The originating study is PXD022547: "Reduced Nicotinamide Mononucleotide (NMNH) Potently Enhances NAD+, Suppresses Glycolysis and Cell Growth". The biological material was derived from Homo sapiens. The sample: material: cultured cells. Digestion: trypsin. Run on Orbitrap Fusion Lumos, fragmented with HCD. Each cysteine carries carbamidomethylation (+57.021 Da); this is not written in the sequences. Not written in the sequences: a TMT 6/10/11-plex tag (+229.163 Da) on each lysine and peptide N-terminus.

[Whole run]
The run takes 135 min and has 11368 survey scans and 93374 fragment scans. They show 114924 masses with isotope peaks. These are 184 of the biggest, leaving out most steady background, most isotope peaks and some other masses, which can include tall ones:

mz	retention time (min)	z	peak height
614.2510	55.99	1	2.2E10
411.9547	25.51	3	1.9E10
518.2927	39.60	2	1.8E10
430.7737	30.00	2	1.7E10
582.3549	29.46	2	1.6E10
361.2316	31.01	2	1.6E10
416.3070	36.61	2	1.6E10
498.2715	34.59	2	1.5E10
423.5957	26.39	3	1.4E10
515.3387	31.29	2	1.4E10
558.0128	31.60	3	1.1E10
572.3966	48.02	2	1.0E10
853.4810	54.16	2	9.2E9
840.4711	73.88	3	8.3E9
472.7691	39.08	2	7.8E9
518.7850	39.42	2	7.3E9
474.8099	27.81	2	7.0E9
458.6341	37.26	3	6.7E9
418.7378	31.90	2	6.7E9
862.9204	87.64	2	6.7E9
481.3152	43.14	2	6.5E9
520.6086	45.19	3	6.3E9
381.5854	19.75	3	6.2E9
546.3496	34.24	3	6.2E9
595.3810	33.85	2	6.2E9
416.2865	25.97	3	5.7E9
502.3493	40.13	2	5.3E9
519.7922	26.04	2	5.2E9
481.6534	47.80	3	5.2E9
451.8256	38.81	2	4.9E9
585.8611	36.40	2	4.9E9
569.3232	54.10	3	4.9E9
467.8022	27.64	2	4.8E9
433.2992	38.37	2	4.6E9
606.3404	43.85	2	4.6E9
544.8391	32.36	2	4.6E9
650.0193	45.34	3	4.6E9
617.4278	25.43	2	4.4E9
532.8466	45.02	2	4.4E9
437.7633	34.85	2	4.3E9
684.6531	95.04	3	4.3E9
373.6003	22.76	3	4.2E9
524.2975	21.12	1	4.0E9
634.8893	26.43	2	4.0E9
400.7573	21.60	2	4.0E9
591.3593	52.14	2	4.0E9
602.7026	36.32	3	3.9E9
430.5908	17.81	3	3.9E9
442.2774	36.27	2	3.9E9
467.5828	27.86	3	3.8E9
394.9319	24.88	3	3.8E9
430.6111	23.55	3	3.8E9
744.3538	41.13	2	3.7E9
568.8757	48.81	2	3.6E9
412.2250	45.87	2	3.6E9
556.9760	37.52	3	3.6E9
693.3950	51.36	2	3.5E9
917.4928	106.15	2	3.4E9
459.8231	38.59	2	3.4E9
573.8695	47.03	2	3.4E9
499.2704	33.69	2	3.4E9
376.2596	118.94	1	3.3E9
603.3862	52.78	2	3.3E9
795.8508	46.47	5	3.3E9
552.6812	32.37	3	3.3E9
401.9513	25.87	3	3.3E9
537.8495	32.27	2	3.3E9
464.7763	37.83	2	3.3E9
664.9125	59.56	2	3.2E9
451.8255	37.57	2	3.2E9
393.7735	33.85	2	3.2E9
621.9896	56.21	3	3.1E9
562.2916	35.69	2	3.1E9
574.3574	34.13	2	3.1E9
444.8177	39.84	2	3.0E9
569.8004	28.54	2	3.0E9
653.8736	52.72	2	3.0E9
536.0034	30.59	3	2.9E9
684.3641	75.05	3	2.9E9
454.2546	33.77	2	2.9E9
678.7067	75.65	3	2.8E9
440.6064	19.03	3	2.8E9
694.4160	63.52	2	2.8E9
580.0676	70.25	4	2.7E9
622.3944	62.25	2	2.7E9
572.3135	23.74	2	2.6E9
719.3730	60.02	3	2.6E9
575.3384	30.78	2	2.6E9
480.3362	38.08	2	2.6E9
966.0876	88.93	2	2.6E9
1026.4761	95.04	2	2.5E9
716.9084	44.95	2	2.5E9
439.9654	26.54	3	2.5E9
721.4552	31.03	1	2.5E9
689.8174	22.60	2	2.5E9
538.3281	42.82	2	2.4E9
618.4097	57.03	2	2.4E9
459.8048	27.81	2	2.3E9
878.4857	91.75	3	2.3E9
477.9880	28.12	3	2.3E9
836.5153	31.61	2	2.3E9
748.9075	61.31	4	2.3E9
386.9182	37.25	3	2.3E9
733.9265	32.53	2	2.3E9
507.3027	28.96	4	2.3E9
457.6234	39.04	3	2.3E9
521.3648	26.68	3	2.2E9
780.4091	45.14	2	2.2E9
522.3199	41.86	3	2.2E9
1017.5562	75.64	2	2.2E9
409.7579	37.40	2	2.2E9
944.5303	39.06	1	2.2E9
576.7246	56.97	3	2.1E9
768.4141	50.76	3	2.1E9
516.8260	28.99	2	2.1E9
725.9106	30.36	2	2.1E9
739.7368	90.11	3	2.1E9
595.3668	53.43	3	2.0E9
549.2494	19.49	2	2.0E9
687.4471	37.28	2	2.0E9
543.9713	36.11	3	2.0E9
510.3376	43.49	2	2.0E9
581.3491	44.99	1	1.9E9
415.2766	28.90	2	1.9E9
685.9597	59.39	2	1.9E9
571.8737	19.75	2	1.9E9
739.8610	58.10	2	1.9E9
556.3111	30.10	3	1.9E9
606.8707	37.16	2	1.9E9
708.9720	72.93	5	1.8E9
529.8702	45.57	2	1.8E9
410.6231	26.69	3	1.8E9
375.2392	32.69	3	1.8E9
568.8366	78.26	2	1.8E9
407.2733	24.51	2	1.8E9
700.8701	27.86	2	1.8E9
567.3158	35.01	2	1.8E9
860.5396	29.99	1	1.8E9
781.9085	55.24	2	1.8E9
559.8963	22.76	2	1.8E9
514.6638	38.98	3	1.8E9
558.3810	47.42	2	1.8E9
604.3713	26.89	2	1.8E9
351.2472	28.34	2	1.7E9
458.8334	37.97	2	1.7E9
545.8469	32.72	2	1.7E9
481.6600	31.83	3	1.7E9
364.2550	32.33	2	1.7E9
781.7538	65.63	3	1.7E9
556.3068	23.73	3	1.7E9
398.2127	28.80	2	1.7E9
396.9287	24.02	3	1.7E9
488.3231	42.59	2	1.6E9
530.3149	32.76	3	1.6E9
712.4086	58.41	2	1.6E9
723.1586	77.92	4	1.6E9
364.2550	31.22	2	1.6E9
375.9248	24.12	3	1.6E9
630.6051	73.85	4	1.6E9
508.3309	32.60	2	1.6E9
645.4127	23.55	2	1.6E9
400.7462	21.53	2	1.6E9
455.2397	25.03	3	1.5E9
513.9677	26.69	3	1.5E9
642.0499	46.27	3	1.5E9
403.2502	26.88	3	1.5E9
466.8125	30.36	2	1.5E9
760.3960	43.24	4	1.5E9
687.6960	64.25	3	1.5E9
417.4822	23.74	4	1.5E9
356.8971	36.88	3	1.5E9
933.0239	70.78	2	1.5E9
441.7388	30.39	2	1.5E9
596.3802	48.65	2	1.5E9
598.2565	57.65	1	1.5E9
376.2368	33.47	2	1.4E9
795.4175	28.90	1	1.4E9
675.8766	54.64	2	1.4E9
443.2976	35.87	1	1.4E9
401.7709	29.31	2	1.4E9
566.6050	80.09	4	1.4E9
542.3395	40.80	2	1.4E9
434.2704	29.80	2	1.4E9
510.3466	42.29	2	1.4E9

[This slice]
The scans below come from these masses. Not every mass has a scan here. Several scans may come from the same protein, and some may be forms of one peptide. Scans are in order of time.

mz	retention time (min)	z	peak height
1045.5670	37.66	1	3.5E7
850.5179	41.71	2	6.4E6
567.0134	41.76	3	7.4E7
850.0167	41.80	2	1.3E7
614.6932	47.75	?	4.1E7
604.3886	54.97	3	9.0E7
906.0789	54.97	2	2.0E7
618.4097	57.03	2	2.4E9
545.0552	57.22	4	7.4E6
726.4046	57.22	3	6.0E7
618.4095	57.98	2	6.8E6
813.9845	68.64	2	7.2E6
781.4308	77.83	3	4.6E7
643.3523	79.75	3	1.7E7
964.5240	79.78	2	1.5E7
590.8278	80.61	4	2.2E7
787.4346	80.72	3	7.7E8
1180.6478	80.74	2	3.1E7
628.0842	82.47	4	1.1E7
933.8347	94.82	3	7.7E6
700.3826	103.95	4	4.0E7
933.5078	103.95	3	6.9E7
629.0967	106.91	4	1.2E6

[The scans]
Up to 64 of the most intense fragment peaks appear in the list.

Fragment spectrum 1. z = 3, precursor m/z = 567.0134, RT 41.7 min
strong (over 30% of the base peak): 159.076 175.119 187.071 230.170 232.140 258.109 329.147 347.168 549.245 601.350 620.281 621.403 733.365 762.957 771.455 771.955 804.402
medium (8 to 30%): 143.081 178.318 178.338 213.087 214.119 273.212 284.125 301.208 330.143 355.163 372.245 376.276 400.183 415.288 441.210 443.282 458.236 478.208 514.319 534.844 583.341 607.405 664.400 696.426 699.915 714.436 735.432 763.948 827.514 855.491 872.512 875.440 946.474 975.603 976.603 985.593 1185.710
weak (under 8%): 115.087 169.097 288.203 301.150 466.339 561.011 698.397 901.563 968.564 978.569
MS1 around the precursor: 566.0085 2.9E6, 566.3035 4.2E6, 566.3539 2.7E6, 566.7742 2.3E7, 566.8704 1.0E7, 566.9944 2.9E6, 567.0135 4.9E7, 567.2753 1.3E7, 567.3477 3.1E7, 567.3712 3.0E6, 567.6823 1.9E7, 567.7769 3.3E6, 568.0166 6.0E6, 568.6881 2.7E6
Matched peaks: {"175.119": "y1 +R", "1185.710": "y11", "664.400": "y13 2+ +AA", "699.915": "y14 2+ +A", "301.208": "b1 +A", "372.245": "b2 +A", "443.282": "b3 +A", "514.319": "b4 +A", "762.957": "b14 2+", "273.212": "a1", "415.288": "a3", "561.011": "precursor-H2O 3+", "230.170": "cleaved tag"}
Top hit: AAAAARVVLSSAARR (good)

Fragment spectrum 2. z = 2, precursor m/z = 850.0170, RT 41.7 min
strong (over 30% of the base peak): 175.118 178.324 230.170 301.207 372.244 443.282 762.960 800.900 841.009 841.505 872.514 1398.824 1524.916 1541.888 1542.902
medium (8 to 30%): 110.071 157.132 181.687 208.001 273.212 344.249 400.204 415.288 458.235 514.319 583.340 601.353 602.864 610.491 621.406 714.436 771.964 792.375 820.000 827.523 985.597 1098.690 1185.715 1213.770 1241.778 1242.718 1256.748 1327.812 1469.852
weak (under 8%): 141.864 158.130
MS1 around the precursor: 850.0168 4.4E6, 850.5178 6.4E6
The same neutral mass as scan 1, in a different charge state and at about the same time. Shared peaks include scan 1's b1, b2, b3, b4, b14 2+, y1 and y11.
Matched peaks: {"175.118": "y1 +R", "1185.715": "y11", "1256.748": "y12 +A", "1398.824": "y14 +AA", "301.207": "b1 +A", "372.244": "b2 +A", "443.282": "b3 +A", "514.319": "b4 +A", "1524.916": "b14", "762.960": "b14 2+", "273.212": "a1", "344.249": "a2", "415.288": "a3", "841.009": "precursor-H2O 2+", "841.505": "precursor-NH3 2+", "230.170": "cleaved tag"}
Top hit: AAAAARVVLSSAARR (good)

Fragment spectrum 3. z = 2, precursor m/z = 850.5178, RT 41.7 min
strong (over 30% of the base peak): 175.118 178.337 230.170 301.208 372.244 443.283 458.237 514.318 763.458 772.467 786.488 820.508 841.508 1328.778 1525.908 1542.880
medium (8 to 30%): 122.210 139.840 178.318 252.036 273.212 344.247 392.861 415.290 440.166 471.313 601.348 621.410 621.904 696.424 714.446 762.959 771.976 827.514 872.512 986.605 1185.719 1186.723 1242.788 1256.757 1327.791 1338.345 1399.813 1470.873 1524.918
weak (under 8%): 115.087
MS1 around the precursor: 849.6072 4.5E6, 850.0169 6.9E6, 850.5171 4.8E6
Matched peaks: {"175.118": "y1 +R", "1185.719": "y11", "1256.757": "y12 +A", "1327.791": "y13 +A", "301.208": "b1 +A", "372.244": "b2 +A", "443.283": "b3 +A", "514.318": "b4 +A", "1524.918": "b14", "762.959": "b14 2+", "273.212": "a1", "344.247": "a2", "415.290": "a3", "841.508": "precursor-NH3 2+", "230.170": "cleaved tag", "763.458": "b14 2+ isotope", "1186.723": "y11 isotope"}
Top hit: AAAAARVVLSSAARR via the M+1 peak (tentative)

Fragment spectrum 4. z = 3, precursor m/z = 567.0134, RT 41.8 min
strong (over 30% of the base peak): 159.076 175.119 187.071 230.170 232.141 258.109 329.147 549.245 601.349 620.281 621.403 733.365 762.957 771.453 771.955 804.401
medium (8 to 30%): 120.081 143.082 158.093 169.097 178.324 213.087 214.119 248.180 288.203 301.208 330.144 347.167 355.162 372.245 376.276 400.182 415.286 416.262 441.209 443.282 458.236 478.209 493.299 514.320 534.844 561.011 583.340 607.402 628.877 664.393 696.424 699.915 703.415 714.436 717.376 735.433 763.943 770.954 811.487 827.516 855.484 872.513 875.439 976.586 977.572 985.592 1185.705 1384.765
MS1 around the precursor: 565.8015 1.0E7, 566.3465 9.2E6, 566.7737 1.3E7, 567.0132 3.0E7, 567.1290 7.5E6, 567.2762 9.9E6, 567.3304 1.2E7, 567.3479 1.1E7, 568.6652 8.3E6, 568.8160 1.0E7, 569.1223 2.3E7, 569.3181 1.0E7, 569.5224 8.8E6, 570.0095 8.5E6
The same precursor as scan 1 and at about the same time. The peaks in common include that scan's b2, b3, b4, b14 2+, y1, y11, y13 2+ and y14 2+.
Matched peaks: {"175.119": "y1 +R", "1185.705": "y11", "628.877": "y12 2+ +A", "664.393": "y13 2+ +A", "699.915": "y14 2+ +A", "301.208": "b1 +A", "372.245": "b2 +A", "443.282": "b3 +A", "514.320": "b4 +A", "762.957": "b14 2+", "158.093": "y1-NH3", "415.286": "a3", "561.011": "precursor-H2O 3+", "230.170": "cleaved tag"}
Top hit: AAAAARVVLSSAARR (good)

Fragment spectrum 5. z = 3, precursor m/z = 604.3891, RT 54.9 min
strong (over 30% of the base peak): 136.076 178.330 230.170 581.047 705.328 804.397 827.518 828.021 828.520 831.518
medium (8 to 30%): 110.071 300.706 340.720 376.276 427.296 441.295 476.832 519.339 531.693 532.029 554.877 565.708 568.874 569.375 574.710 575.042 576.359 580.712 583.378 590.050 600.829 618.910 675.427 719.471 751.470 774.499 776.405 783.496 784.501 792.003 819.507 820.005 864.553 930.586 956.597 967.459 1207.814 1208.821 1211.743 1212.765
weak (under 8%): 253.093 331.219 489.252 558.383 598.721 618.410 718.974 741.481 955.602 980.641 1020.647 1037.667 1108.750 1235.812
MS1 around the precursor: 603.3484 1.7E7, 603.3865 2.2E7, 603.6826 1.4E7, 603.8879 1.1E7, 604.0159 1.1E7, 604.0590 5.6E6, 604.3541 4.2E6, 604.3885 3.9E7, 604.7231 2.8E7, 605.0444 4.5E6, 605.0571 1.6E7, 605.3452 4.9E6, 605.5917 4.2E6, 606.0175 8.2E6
Matched peaks: {"576.359": "y3 +KEA", "675.427": "y4 +V", "774.499": "y5 +V", "831.518": "y6 +G", "930.586": "y7 +V", "331.219": "b1 +T", "300.706": "b3 2+ +LR", "441.295": "b6 2+ +PAL", "980.641": "b7 +V", "1037.667": "b8 +G", "519.339": "b8 2+", "568.874": "b9 2+ +V", "1235.812": "b10 +V", "618.410": "b10 2+", "583.378": "b3-NH3", "340.720": "b4-NH3 2+", "751.470": "b5-NH3", "864.553": "b6-NH3", "1020.647": "b8-NH3", "1207.814": "a10", "598.721": "precursor-NH3 3+", "230.170": "cleaved tag", "569.375": "b9 2+ isotope", "618.910": "b10 2+ isotope", "1208.821": "a10 isotope"}
Top hit: TLRPALVGVVKEA (firm)

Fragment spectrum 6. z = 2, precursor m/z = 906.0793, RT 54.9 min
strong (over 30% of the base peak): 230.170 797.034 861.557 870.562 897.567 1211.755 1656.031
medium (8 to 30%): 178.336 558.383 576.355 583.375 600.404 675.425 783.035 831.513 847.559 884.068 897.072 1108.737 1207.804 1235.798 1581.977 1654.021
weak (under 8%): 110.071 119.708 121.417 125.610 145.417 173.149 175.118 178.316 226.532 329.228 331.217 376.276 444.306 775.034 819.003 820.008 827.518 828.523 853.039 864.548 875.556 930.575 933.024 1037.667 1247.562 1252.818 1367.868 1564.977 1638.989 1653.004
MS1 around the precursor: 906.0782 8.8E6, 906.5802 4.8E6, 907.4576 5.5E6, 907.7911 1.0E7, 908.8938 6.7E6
The same neutral mass as scan 5, at another charge and at about the same time. The peaks in common include that scan's b1, b8, b10, y3, y4, y6 and y7.
Matched peaks: {"576.355": "y3 +KEA", "675.425": "y4 +V", "831.513": "y6 +GV", "930.575": "y7 +V", "1211.755": "y10 +PAL", "1367.868": "y11 +R", "331.217": "b1 +T", "444.306": "b2 +L", "600.404": "b3 +R", "1037.667": "b8", "1235.798": "b10 +VV", "797.034": "b11 2+ +K", "861.557": "b12 2+ +E", "583.375": "b3-NH3", "864.548": "b6-NH3", "853.039": "b12-NH3 2+", "1207.804": "a10", "897.072": "precursor-H2O 2+", "897.567": "precursor-NH3 2+", "230.170": "cleaved tag"}
Top hit: TLRPALVGVVKEA (firm)

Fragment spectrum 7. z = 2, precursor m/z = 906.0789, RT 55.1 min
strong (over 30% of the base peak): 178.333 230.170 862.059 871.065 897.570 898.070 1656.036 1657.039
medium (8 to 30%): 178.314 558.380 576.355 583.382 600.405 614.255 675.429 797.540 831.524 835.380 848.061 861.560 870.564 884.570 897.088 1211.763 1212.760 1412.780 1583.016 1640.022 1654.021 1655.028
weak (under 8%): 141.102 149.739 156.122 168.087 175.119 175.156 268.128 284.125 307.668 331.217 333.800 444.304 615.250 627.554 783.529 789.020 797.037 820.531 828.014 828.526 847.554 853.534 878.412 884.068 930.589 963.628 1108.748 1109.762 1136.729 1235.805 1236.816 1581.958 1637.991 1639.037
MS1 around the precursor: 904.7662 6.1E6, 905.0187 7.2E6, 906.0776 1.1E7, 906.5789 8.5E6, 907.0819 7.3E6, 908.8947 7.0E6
Same precursor as scan 6 and at about the same time. Recurring here: that scan's b10, b11 2+, b12 2+, y3, y4, y6, y7 and y10.
Matched peaks: {"576.355": "y3 +KEA", "675.429": "y4 +V", "831.524": "y6 +GV", "930.589": "y7 +V", "1211.763": "y10 +PAL", "331.217": "b1 +T", "444.304": "b2 +L", "600.405": "b3 +R", "1136.729": "b9", "1235.805": "b10 +V", "797.037": "b11 2+ +K", "861.560": "b12 2+ +E", "583.382": "b3-NH3", "963.628": "b7-NH3", "1108.748": "a9", "897.088": "precursor-H2O 2+", "897.570": "precursor-NH3 2+", "230.170": "cleaved tag", "898.070": "precursor-NH3 2+ isotope", "1212.760": "y10 isotope", "1236.816": "b10 isotope"}
Top hit: TLRPALVGVVKEA (firm)

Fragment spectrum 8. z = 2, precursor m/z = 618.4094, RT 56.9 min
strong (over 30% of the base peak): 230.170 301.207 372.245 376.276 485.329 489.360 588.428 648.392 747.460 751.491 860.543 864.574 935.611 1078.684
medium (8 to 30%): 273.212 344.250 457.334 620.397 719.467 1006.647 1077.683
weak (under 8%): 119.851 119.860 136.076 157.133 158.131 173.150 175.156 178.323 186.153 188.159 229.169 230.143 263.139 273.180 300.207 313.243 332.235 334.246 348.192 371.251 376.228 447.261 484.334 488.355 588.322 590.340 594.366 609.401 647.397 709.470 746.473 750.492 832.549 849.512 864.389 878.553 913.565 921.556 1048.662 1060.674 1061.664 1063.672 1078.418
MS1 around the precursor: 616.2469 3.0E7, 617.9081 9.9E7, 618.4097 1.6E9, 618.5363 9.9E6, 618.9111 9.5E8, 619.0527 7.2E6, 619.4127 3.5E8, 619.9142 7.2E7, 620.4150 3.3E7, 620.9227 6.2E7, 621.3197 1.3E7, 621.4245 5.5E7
Matched peaks: no ion series assigned
Top hit: no reliable match

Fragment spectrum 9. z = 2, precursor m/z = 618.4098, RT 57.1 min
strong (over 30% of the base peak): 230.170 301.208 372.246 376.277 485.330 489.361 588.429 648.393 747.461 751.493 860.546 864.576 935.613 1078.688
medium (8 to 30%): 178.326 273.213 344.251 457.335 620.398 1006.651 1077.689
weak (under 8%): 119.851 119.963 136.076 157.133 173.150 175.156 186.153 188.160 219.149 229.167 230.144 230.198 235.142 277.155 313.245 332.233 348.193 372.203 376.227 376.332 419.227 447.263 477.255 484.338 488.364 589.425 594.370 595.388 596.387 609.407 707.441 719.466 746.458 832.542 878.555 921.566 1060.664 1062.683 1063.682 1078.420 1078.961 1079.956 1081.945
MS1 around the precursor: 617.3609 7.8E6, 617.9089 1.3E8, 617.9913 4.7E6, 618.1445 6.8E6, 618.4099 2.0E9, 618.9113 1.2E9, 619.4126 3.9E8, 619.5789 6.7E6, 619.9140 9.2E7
Matched peaks: no ion series assigned
Top hit: not identified

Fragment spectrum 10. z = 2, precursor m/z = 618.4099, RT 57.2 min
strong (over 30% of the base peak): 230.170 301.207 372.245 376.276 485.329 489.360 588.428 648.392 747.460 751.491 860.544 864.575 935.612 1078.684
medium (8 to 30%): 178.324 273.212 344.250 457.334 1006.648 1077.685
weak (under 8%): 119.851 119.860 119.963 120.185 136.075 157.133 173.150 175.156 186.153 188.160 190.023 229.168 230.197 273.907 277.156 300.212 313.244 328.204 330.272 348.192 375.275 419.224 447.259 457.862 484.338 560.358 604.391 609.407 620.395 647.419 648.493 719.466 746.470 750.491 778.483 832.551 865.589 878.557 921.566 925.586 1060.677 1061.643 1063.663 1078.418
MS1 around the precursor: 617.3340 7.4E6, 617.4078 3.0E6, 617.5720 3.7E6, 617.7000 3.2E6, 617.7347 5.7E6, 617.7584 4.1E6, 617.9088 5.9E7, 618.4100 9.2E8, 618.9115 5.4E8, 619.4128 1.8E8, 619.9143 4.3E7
Matched peaks: no ion series assigned
Top hit: unidentified

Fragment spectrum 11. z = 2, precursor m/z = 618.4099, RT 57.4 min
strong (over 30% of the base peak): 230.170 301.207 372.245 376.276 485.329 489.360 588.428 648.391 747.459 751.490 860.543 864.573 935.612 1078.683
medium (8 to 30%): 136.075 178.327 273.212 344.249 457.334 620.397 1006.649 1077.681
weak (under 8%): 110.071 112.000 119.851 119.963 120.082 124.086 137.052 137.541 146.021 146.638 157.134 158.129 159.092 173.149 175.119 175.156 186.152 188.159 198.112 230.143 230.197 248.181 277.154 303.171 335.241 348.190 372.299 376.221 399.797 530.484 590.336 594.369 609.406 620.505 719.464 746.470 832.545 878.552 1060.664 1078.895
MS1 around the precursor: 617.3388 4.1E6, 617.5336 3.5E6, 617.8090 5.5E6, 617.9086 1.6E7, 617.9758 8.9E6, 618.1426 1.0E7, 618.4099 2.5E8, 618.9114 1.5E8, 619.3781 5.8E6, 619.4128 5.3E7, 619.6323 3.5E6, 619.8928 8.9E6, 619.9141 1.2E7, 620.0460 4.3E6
Matched peaks: no ion series assigned
Top hit: no peptide assigned

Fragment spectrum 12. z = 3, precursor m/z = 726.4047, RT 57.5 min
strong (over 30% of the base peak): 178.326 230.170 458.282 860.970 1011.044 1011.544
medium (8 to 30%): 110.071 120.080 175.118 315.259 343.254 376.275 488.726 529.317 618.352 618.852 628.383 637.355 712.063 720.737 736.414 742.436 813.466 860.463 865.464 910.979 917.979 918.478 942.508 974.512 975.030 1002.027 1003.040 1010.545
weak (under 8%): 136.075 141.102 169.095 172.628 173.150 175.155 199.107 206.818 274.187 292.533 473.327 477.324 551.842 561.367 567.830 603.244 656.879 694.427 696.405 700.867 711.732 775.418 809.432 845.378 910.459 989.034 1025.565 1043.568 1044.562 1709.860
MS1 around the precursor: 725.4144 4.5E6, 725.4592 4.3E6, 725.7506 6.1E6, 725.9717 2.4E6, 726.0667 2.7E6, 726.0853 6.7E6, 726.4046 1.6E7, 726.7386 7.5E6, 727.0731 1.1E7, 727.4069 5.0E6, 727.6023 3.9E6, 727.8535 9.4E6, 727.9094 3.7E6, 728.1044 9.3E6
Matched peaks: {"376.275": "y1 +K", "477.324": "y2 +T", "637.355": "y3 +C", "736.414": "y4 +V", "865.464": "y5 +E", "567.830": "y7 2+ +IR", "618.352": "y8 2+ +T", "775.418": "y11 2+ +NAE", "860.463": "y13 2+ +AV", "917.979": "y14 2+ +D", "343.254": "b1 +I", "458.282": "b2 +D", "529.317": "b3 +A", "628.383": "b4 +V", "742.436": "b5 +N", "813.466": "b6 +A", "942.508": "b7 +E", "1043.568": "b8 +T", "656.879": "b10 2+ +IR", "315.259": "a1", "720.737": "precursor-NH3 3+", "230.170": "cleaved tag", "618.852": "y8 2+ isotope", "860.970": "y13 2+ isotope", "918.478": "y14 2+ isotope", "1044.562": "b8 isotope"}
Top hit: IDAVNAETIREVCTK (firm)

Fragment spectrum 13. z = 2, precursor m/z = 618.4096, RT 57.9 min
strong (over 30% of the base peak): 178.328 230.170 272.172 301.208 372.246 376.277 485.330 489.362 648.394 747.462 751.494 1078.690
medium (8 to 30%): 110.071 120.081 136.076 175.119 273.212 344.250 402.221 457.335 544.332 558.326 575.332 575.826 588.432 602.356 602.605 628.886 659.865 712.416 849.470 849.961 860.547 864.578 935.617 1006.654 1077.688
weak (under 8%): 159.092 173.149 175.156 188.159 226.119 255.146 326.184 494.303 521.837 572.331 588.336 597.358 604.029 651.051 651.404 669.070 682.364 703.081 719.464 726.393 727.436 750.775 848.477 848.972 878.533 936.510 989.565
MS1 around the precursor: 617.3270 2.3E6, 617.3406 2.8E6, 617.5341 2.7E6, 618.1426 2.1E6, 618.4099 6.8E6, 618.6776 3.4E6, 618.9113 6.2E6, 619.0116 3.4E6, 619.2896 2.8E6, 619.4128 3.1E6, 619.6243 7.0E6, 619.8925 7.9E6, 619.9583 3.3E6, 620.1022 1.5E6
Matched peaks: no ion series assigned
Top hit: no reliable match

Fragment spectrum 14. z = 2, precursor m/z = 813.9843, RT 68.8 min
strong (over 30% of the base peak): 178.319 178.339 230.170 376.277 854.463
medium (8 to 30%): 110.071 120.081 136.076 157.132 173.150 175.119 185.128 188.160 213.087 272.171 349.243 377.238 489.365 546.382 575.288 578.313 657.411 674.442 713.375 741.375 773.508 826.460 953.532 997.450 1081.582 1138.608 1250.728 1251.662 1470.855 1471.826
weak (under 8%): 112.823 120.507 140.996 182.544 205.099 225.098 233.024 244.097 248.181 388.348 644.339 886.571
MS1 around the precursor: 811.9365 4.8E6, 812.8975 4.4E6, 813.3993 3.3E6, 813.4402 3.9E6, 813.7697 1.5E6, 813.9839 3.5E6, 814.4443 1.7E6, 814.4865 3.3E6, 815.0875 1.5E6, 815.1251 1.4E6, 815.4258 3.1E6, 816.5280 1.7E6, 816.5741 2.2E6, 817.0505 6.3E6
Matched peaks: {"376.277": "y1 +K", "489.365": "y2 +L", "546.382": "y3 +G", "674.442": "y4 +Q", "773.508": "y5 +V", "1250.728": "y10", "377.238": "b1 +F", "578.313": "b4 +GGS", "741.375": "b5 +Y", "854.463": "b6 +I", "953.532": "b7 +V", "1081.582": "b8 +Q", "1138.608": "b9 +G", "657.411": "y4-NH3", "349.243": "a1", "826.460": "a6", "120.081": "imm. F", "136.076": "imm. Y", "230.170": "cleaved tag"}
Top hit: FGGSYIVQGLK (firm)

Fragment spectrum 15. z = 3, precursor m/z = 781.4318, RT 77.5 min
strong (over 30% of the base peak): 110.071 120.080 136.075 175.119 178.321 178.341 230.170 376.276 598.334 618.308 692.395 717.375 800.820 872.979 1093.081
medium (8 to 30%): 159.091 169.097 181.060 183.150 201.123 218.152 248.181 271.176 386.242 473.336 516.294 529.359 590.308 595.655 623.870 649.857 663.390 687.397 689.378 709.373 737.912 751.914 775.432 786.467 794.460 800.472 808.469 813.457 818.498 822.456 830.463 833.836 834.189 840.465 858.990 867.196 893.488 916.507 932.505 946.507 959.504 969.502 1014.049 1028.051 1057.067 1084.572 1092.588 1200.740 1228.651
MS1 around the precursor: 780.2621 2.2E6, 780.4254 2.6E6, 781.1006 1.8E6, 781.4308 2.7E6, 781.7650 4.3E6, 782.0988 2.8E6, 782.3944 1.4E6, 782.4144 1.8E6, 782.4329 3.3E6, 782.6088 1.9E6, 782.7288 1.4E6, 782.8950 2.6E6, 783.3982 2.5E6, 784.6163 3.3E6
Matched peaks: {"175.119": "y1 +R", "598.334": "y4 +FYL", "840.465": "y6 +LE", "969.502": "y7 +E", "692.395": "y9 2+ +GK", "813.457": "y11 2+ +LE", "618.308": "b4", "717.375": "b5 +V", "830.463": "b6 +L", "959.504": "b7 +E", "687.397": "b9 2+ +GK", "751.914": "b10 2+ +E", "872.979": "b12 2+ +LE", "946.507": "b13 2+ +F", "1028.051": "b14 2+ +Y", "271.176": "y2-NH3", "709.373": "y5-H2O", "822.456": "y6-H2O", "590.308": "a4", "689.378": "a5", "775.432": "precursor-H2O 3+", "120.080": "imm. F", "136.075": "imm. Y", "230.170": "cleaved tag"}
Top hit: AD(-h2o)GYVLEGKELEFYLR (good)

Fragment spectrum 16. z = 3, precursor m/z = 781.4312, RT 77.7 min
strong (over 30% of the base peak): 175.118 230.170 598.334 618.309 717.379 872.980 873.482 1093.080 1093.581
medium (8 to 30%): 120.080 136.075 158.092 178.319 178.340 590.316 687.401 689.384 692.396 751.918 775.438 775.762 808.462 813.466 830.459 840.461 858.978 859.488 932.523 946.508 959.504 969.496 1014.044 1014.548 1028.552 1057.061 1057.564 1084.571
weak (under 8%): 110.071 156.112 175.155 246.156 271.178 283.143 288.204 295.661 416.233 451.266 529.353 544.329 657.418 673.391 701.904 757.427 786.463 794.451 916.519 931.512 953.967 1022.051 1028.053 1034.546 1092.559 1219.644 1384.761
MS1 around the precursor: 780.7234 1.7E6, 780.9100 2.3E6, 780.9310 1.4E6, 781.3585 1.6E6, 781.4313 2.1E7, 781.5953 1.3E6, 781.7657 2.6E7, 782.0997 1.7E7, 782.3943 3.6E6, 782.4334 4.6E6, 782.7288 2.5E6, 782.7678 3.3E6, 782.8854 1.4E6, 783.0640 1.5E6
Matched peaks: {"175.118": "y1 +R", "288.204": "y2 +L", "451.266": "y3 +Y", "598.334": "y4 +F", "840.461": "y6 +LE", "969.496": "y7 +E", "692.396": "y9 2+ +GK", "813.466": "y11 2+ +LE", "618.309": "b4", "717.379": "b5 +V", "830.459": "b6 +L", "959.504": "b7 +E", "687.401": "b9 2+ +GK", "751.918": "b10 2+ +E", "808.462": "b11 2+ +L", "872.980": "b12 2+ +E", "946.508": "b13 2+ +F", "1028.053": "b14 2+ +Y", "1084.571": "b15 2+ +L", "158.092": "y1-NH3", "271.178": "y2-NH3", "590.316": "a4", "689.384": "a5", "931.512": "a7", "775.438": "precursor-H2O 3+", "775.762": "precursor-NH3 3+", "544.329": "internal-EGK", "657.418": "internal-LEGK", "120.080": "imm. F", "136.075": "imm. Y", "230.170": "cleaved tag", "873.482": "b12 2+ isotope"}
Top hit: AD(-h2o)GYVLEGKELEFYLR (tentative)

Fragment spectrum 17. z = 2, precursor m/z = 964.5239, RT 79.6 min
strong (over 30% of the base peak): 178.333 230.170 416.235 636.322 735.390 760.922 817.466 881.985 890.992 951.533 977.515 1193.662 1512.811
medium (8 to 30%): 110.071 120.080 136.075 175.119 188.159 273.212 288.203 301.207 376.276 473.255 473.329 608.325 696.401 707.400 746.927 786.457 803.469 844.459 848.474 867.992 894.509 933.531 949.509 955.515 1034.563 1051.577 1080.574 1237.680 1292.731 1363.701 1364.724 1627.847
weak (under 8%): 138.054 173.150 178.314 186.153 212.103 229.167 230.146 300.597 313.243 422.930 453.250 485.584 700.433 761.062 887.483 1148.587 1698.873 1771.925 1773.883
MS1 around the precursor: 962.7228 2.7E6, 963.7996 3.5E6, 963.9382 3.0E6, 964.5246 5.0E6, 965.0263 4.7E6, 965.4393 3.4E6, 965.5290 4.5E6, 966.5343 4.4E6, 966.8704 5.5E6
Matched peaks: {"894.509": "y5", "951.533": "y6 +G", "1080.574": "y7 +E", "1193.662": "y8 +L", "1292.731": "y9 +V", "1512.811": "y11 +GY", "1627.847": "y12 +D", "301.207": "b1 +A", "416.235": "b2 +D", "473.255": "b3 +G", "636.322": "b4 +Y", "735.390": "b5 +V", "848.474": "b6 +L", "977.515": "b7 +E", "696.401": "b9 2+ +GK", "760.922": "b10 2+ +E", "817.466": "b11 2+ +L", "881.985": "b12 2+ +E", "933.531": "y6-H2O", "273.212": "a1", "608.325": "a4", "955.515": "precursor-H2O 2+", "120.080": "imm. F", "136.075": "imm. Y", "230.170": "cleaved tag"}
Top hit: ADGYVLEGKELEF (firm)

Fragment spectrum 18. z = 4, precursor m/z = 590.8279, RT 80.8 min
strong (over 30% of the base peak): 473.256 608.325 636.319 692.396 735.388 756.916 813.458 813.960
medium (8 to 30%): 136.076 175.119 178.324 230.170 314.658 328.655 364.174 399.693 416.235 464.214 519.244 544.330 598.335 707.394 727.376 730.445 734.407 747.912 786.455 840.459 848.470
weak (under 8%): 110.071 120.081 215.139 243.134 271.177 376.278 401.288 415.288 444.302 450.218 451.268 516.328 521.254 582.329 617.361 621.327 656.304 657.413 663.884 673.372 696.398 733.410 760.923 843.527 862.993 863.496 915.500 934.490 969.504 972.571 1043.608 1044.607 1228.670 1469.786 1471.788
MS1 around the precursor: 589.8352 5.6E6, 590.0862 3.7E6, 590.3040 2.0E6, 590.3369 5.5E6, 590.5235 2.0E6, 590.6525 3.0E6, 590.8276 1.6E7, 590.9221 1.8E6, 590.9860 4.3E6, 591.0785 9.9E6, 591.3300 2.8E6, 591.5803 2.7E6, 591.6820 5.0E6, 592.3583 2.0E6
Against scan 15, this peptide measures about 18.01 Da heavier. Recurring here: scan 15's y1, y4, y6, y7, y9 2+ and y11 2+. Moved by the same mass, divided by the ion's charge: scan 15's b4 to 636.319, b5 to 735.388, b6 to 848.470, b9 2+ to 696.398, b10 2+ to 760.923.
Matched peaks: {"175.119": "y1 +R", "451.268": "y3 +YL", "598.335": "y4 +F", "727.376": "y5 +E", "840.459": "y6 +L", "969.504": "y7 +E", "663.884": "y8 2+ +K", "692.396": "y9 2+ +G", "756.916": "y10 2+ +E", "813.458": "y11 2+ +L", "862.993": "y12 2+ +V", "416.235": "b2 +AD", "473.256": "b3 +G", "636.319": "b4 +Y", "735.388": "b5 +V", "848.470": "b6 +L", "696.398": "b9 2+ +EGK", "760.923": "b10 2+ +E", "271.177": "y2-NH3", "747.912": "y10-H2O 2+", "608.325": "a4", "707.394": "a5", "215.139": "internal-LE-CO", "243.134": "internal-LE", "415.288": "internal-GK", "519.244": "internal-ELEF", "544.330": "internal-EGK", "657.413": "internal-LEGK", "673.372": "internal-EGKE", "120.081": "imm. F", "136.076": "imm. Y", "230.170": "cleaved tag", "813.960": "y11 2+ isotope", "863.496": "y12 2+ isotope"}
Top hit: ADGYVLEGKELEFYLR (firm)

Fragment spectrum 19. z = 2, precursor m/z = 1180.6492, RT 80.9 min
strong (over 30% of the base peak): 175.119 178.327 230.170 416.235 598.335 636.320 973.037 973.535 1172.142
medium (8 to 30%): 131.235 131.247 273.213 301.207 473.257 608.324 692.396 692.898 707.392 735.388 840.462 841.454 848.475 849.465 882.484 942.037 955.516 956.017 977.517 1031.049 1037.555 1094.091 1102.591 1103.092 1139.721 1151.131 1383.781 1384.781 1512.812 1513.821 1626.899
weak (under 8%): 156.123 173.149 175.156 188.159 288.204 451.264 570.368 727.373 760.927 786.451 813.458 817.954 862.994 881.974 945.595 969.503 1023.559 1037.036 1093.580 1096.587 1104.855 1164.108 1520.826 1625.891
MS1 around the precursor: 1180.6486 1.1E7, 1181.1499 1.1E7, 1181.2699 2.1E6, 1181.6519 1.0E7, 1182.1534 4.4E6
The same neutral mass as scan 18, at another charge and at about the same time. Recurring here: scan 18's y3, y4, y5, y6, y7, y9 2+, y11 2+ and y12 2+.
Matched peaks: {"175.119": "y1 +R", "288.204": "y2 +L", "451.264": "y3 +Y", "598.335": "y4 +F", "727.373": "y5 +E", "840.462": "y6 +L", "969.503": "y7 +E", "1383.781": "y9 +GK", "692.396": "y9 2+", "1512.812": "y10 +E", "1625.891": "y11 +L", "813.458": "y11 2+", "862.994": "y12 2+ +V", "973.037": "y14 2+ +GY", "301.207": "b1 +A", "416.235": "b2 +D", "473.257": "b3 +G", "636.320": "b4 +Y", "735.388": "b5 +V", "848.475": "b6 +L", "977.517": "b7 +E", "1520.826": "b10 +GKE", "760.927": "b10 2+", "881.974": "b12 2+ +LE", "955.516": "b13 2+ +F", "1093.580": "b15 2+ +YL", "273.213": "a1", "608.324": "a4", "707.392": "a5", "1172.142": "precursor-NH3 2+", "230.170": "cleaved tag", "692.898": "y9 2+ isotope", "956.017": "b13 2+ isotope", "1384.781": "y9 isotope", "1513.821": "y10 isotope"}
Top hit: ADGYVLEGKELEFYLR (firm)

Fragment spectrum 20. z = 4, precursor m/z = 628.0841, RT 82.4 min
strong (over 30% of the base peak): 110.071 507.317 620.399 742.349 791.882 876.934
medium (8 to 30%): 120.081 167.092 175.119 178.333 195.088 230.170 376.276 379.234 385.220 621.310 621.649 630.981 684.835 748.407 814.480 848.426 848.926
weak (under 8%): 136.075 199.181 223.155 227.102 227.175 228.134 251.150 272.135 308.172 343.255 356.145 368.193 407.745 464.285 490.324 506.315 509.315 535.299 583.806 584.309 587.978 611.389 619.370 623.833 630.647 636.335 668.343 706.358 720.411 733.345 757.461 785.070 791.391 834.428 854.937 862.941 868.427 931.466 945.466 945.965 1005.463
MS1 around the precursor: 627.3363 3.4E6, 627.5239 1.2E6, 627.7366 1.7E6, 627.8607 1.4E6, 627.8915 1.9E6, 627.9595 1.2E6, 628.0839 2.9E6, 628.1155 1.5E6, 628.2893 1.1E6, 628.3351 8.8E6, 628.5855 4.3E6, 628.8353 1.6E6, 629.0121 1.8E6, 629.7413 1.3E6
Matched peaks: {"376.276": "y1 +K", "507.317": "y2 +M", "620.399": "y3 +I", "757.461": "y4 +H", "379.234": "y4 2+", "814.480": "y5 +G", "407.745": "y5 2+", "464.285": "y6 2+ +L", "587.978": "y13 3+", "343.255": "b1 +L", "490.324": "b2 +F", "619.370": "b3 +E", "748.407": "b4 +E", "583.806": "b7 2+ +FRD", "684.835": "b9 2+ +SD", "742.349": "b10 2+ +D", "791.882": "b11 2+ +V", "848.426": "b12 2+ +L", "876.934": "b13 2+ +G", "945.466": "b14 2+ +H", "630.647": "b14 3+", "668.343": "b15 3+ +I", "733.345": "b10-H2O 2+", "868.427": "b13-NH3 2+", "720.411": "a4", "623.833": "precursor-NH3 4+", "167.092": "internal-GH-CO", "195.088": "internal-GH", "223.155": "internal-HI-CO", "251.150": "internal-HI", "272.135": "internal-RD", "308.172": "internal-LGH", "110.071": "imm. H", "120.081": "imm. F", "230.170": "cleaved tag", "584.309": "b7 2+ isotope", "630.981": "b14 3+ isotope", "848.926": "b12 2+ isotope", "945.965": "b14 2+ isotope"}
Top hit: LFEEFRDSDDVLGHIMK (firm)

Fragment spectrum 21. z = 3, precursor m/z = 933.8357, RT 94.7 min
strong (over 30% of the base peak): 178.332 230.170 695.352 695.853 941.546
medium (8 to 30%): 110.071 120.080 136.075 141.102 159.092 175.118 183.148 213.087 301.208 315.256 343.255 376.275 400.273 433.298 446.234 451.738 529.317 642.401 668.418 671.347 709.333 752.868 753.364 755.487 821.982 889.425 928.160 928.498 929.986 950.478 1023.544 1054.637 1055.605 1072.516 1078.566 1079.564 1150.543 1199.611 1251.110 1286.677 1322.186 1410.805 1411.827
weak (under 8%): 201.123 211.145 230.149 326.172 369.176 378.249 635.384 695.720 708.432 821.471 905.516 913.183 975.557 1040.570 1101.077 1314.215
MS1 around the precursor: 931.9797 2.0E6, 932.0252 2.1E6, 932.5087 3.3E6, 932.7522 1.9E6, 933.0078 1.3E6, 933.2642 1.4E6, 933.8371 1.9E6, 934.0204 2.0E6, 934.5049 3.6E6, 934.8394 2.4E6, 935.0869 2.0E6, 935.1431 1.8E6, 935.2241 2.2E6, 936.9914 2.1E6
Matched peaks: {"175.118": "y1 +R", "451.738": "y7 2+", "695.352": "y12 2+", "752.868": "y13 2+ +N(deam)", "929.986": "y16 2+ +IIQ", "1079.564": "y19 2+ +LAD", "301.208": "b1 +A", "400.273": "b2 +V", "529.317": "b3 +E", "642.401": "b4 +I", "755.487": "b5 +L", "941.546": "b7 +AD", "1054.637": "b8 +I", "1410.805": "b11 +IQN(deam)", "928.160": "precursor-NH3 3+", "230.170": "cleaved tag", "753.364": "y13 2+ isotope", "928.498": "precursor-NH3 3+ isotope"}
Top hit: AVEILADIIQN(deam)STLGEAEIERER (firm)

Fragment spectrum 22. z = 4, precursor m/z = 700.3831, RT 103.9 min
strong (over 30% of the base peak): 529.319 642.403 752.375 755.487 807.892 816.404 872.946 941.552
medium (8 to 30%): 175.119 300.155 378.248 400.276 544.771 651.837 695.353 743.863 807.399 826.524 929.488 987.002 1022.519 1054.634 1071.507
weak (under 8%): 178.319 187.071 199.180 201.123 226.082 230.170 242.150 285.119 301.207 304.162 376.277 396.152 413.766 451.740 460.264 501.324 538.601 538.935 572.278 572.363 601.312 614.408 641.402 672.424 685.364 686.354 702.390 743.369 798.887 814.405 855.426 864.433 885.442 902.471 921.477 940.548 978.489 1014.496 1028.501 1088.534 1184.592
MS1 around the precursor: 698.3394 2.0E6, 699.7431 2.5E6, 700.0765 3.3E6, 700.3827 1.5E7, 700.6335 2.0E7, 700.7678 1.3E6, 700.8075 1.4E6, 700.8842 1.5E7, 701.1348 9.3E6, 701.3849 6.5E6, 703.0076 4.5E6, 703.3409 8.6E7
Against scan 21, this peptide measures about 0.98 Da lighter. The peaks in common include scan 21's b3, b4, b5, b7, b8, y1, y7 2+ and y12 2+. Moved by the same mass, divided by the ion's charge: that scan's y13 2+ to 752.375, y16 2+ to 929.488.
Matched peaks: {"175.119": "y1 +R", "304.162": "y2 +E", "460.264": "y3 +R", "702.390": "y5 +IE", "902.471": "y7 +AE", "451.740": "y7 2+", "1088.534": "y9 +GE", "544.771": "y9 2+", "601.312": "y10 2+ +L", "651.837": "y11 2+ +T", "695.353": "y12 2+ +S", "752.375": "y13 2+ +N", "816.404": "y14 2+ +Q", "872.946": "y15 2+ +I", "929.488": "y16 2+ +I", "987.002": "y17 2+ +D", "1022.519": "y18 2+ +A", "301.207": "b1 +A", "400.276": "b2 +V", "529.319": "b3 +E", "642.403": "b4 +I", "755.487": "b5 +L", "826.524": "b6 +A", "941.552": "b7 +D", "1054.634": "b8 +I", "572.278": "y4-NH3", "685.364": "y5-NH3", "814.405": "y6-NH3", "885.442": "y7-NH3", "1071.507": "y9-NH3", "1184.592": "y10-NH3", "686.354": "y12-H2O 2+", "743.369": "y13-H2O 2+", "743.863": "y13-NH3 2+", "807.399": "y14-H2O 2+", "807.892": "y14-NH3 2+", "864.433": "y15-NH3 2+", "978.489": "y17-NH3 2+", "501.324": "a3", "614.408": "a4", "187.071": "internal-AD", "242.150": "internal-IQ", "300.155": "internal-LAD", "230.170": "cleaved tag"}
Top hit: AVEILADIIQNSTLGEAEIERER (firm)

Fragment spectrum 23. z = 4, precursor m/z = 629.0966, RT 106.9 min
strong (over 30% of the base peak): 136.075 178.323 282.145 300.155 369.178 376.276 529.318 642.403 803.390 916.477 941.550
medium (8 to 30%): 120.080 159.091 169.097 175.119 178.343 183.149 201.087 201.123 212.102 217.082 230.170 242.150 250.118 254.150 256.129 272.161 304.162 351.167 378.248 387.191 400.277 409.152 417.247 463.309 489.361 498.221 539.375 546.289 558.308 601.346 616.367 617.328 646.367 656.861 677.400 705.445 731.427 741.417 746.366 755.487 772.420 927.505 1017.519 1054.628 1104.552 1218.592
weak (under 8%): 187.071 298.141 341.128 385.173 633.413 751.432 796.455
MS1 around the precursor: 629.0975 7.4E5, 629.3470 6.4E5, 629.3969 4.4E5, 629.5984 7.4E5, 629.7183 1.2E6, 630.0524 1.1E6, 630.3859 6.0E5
Compared with scan 22, this peptide measures about 285.15 Da lighter. Shared peaks include scan 22's b2, b3, b4, b5, b7, b8, y1 and y2. Moved by the same mass: scan 22's y5 to 417.247 (y3 here), y7 to 617.328 (y5 here), y9 to 803.390 (y7 here).
Matched peaks: {"175.119": "y1 +R", "304.162": "y2 +E", "417.247": "y3 +I", "546.289": "y4 +E", "617.328": "y5 +A", "746.366": "y6 +E", "803.390": "y7 +G", "916.477": "y8 +L", "1017.519": "y9 +T", "1104.552": "y10 +S", "1218.592": "y11 +N", "400.277": "b2 +AV", "529.318": "b3 +E", "642.403": "b4 +I", "755.487": "b5 +L", "941.550": "b7 +AD", "1054.628": "b8 +I", "187.071": "internal-AD", "201.087": "internal-EA", "242.150": "internal-IQ", "254.150": "internal-TLG-H2O", "272.161": "internal-TLG", "300.155": "internal-LAD", "230.170": "cleaved tag"}
Top hit: AVEILADIIQNSTLGEAEIER (firm)

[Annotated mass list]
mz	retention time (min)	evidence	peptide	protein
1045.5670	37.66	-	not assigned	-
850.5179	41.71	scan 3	AAAAARVVLSSAARR via the M+1 peak (uncertain)	PMPCB, if the peptide is right
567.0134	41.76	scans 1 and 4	AAAAARVVLSSAARR	PMPCB
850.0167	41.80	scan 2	AAAAARVVLSSAARR	PMPCB
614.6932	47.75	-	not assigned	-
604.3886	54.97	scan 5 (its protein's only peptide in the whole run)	TLRPALVGVVKEA	GRPEL1 (rests on one peptide)
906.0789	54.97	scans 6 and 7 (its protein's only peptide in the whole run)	TLRPALVGVVKEA	GRPEL1 (rests on one peptide)
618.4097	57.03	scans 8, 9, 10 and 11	not assigned	-
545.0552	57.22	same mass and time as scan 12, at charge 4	IDAVNAETIREVCTK	PMPCB
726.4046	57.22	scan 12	IDAVNAETIREVCTK	PMPCB
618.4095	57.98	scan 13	not assigned	-
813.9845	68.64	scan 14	FGGSYIVQGLK	TIMELESS
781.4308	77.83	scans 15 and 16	AD(-h2o)GYVLEGKELEFYLR	RPS8
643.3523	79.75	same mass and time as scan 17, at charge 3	ADGYVLEGKELEF	RPS8
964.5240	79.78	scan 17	ADGYVLEGKELEF	RPS8
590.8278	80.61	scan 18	ADGYVLEGKELEFYLR	RPS8
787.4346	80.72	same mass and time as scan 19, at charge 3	ADGYVLEGKELEFYLR	RPS8
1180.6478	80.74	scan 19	ADGYVLEGKELEFYLR	RPS8
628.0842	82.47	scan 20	LFEEFRDSDDVLGHIMK	TIMELESS
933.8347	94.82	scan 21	AVEILADIIQN(deam)STLGEAEIERER	PMPCB
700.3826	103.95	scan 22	AVEILADIIQNSTLGEAEIERER	PMPCB
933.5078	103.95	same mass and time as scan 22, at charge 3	AVEILADIIQNSTLGEAEIERER	PMPCB
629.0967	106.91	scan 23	AVEILADIIQNSTLGEAEIER	PMPCB

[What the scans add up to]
- Scans 1, 2, 4, 12, 21, 22 and 23: 4 peptides of Mitochondrial-processing peptidase subunit beta (PMPCB, O75439). These scans cover residues 2-16, 153-175 and 442-456 of its 489 residues. Scan 3 may belong here too.
- Scans 14 and 20: 2 peptides of Protein timeless homolog (TIMELESS, Q9UNS1). These scans cover residues 278-288 and 900-916 of its 1208 residues.
- Scans 15, 17, 18 and 19: 2 peptides of Small ribosomal subunit protein eS8 (RPS8, P62241). These scans cover residues 185-200 of its 208 residues. Scan 16 may belong here too.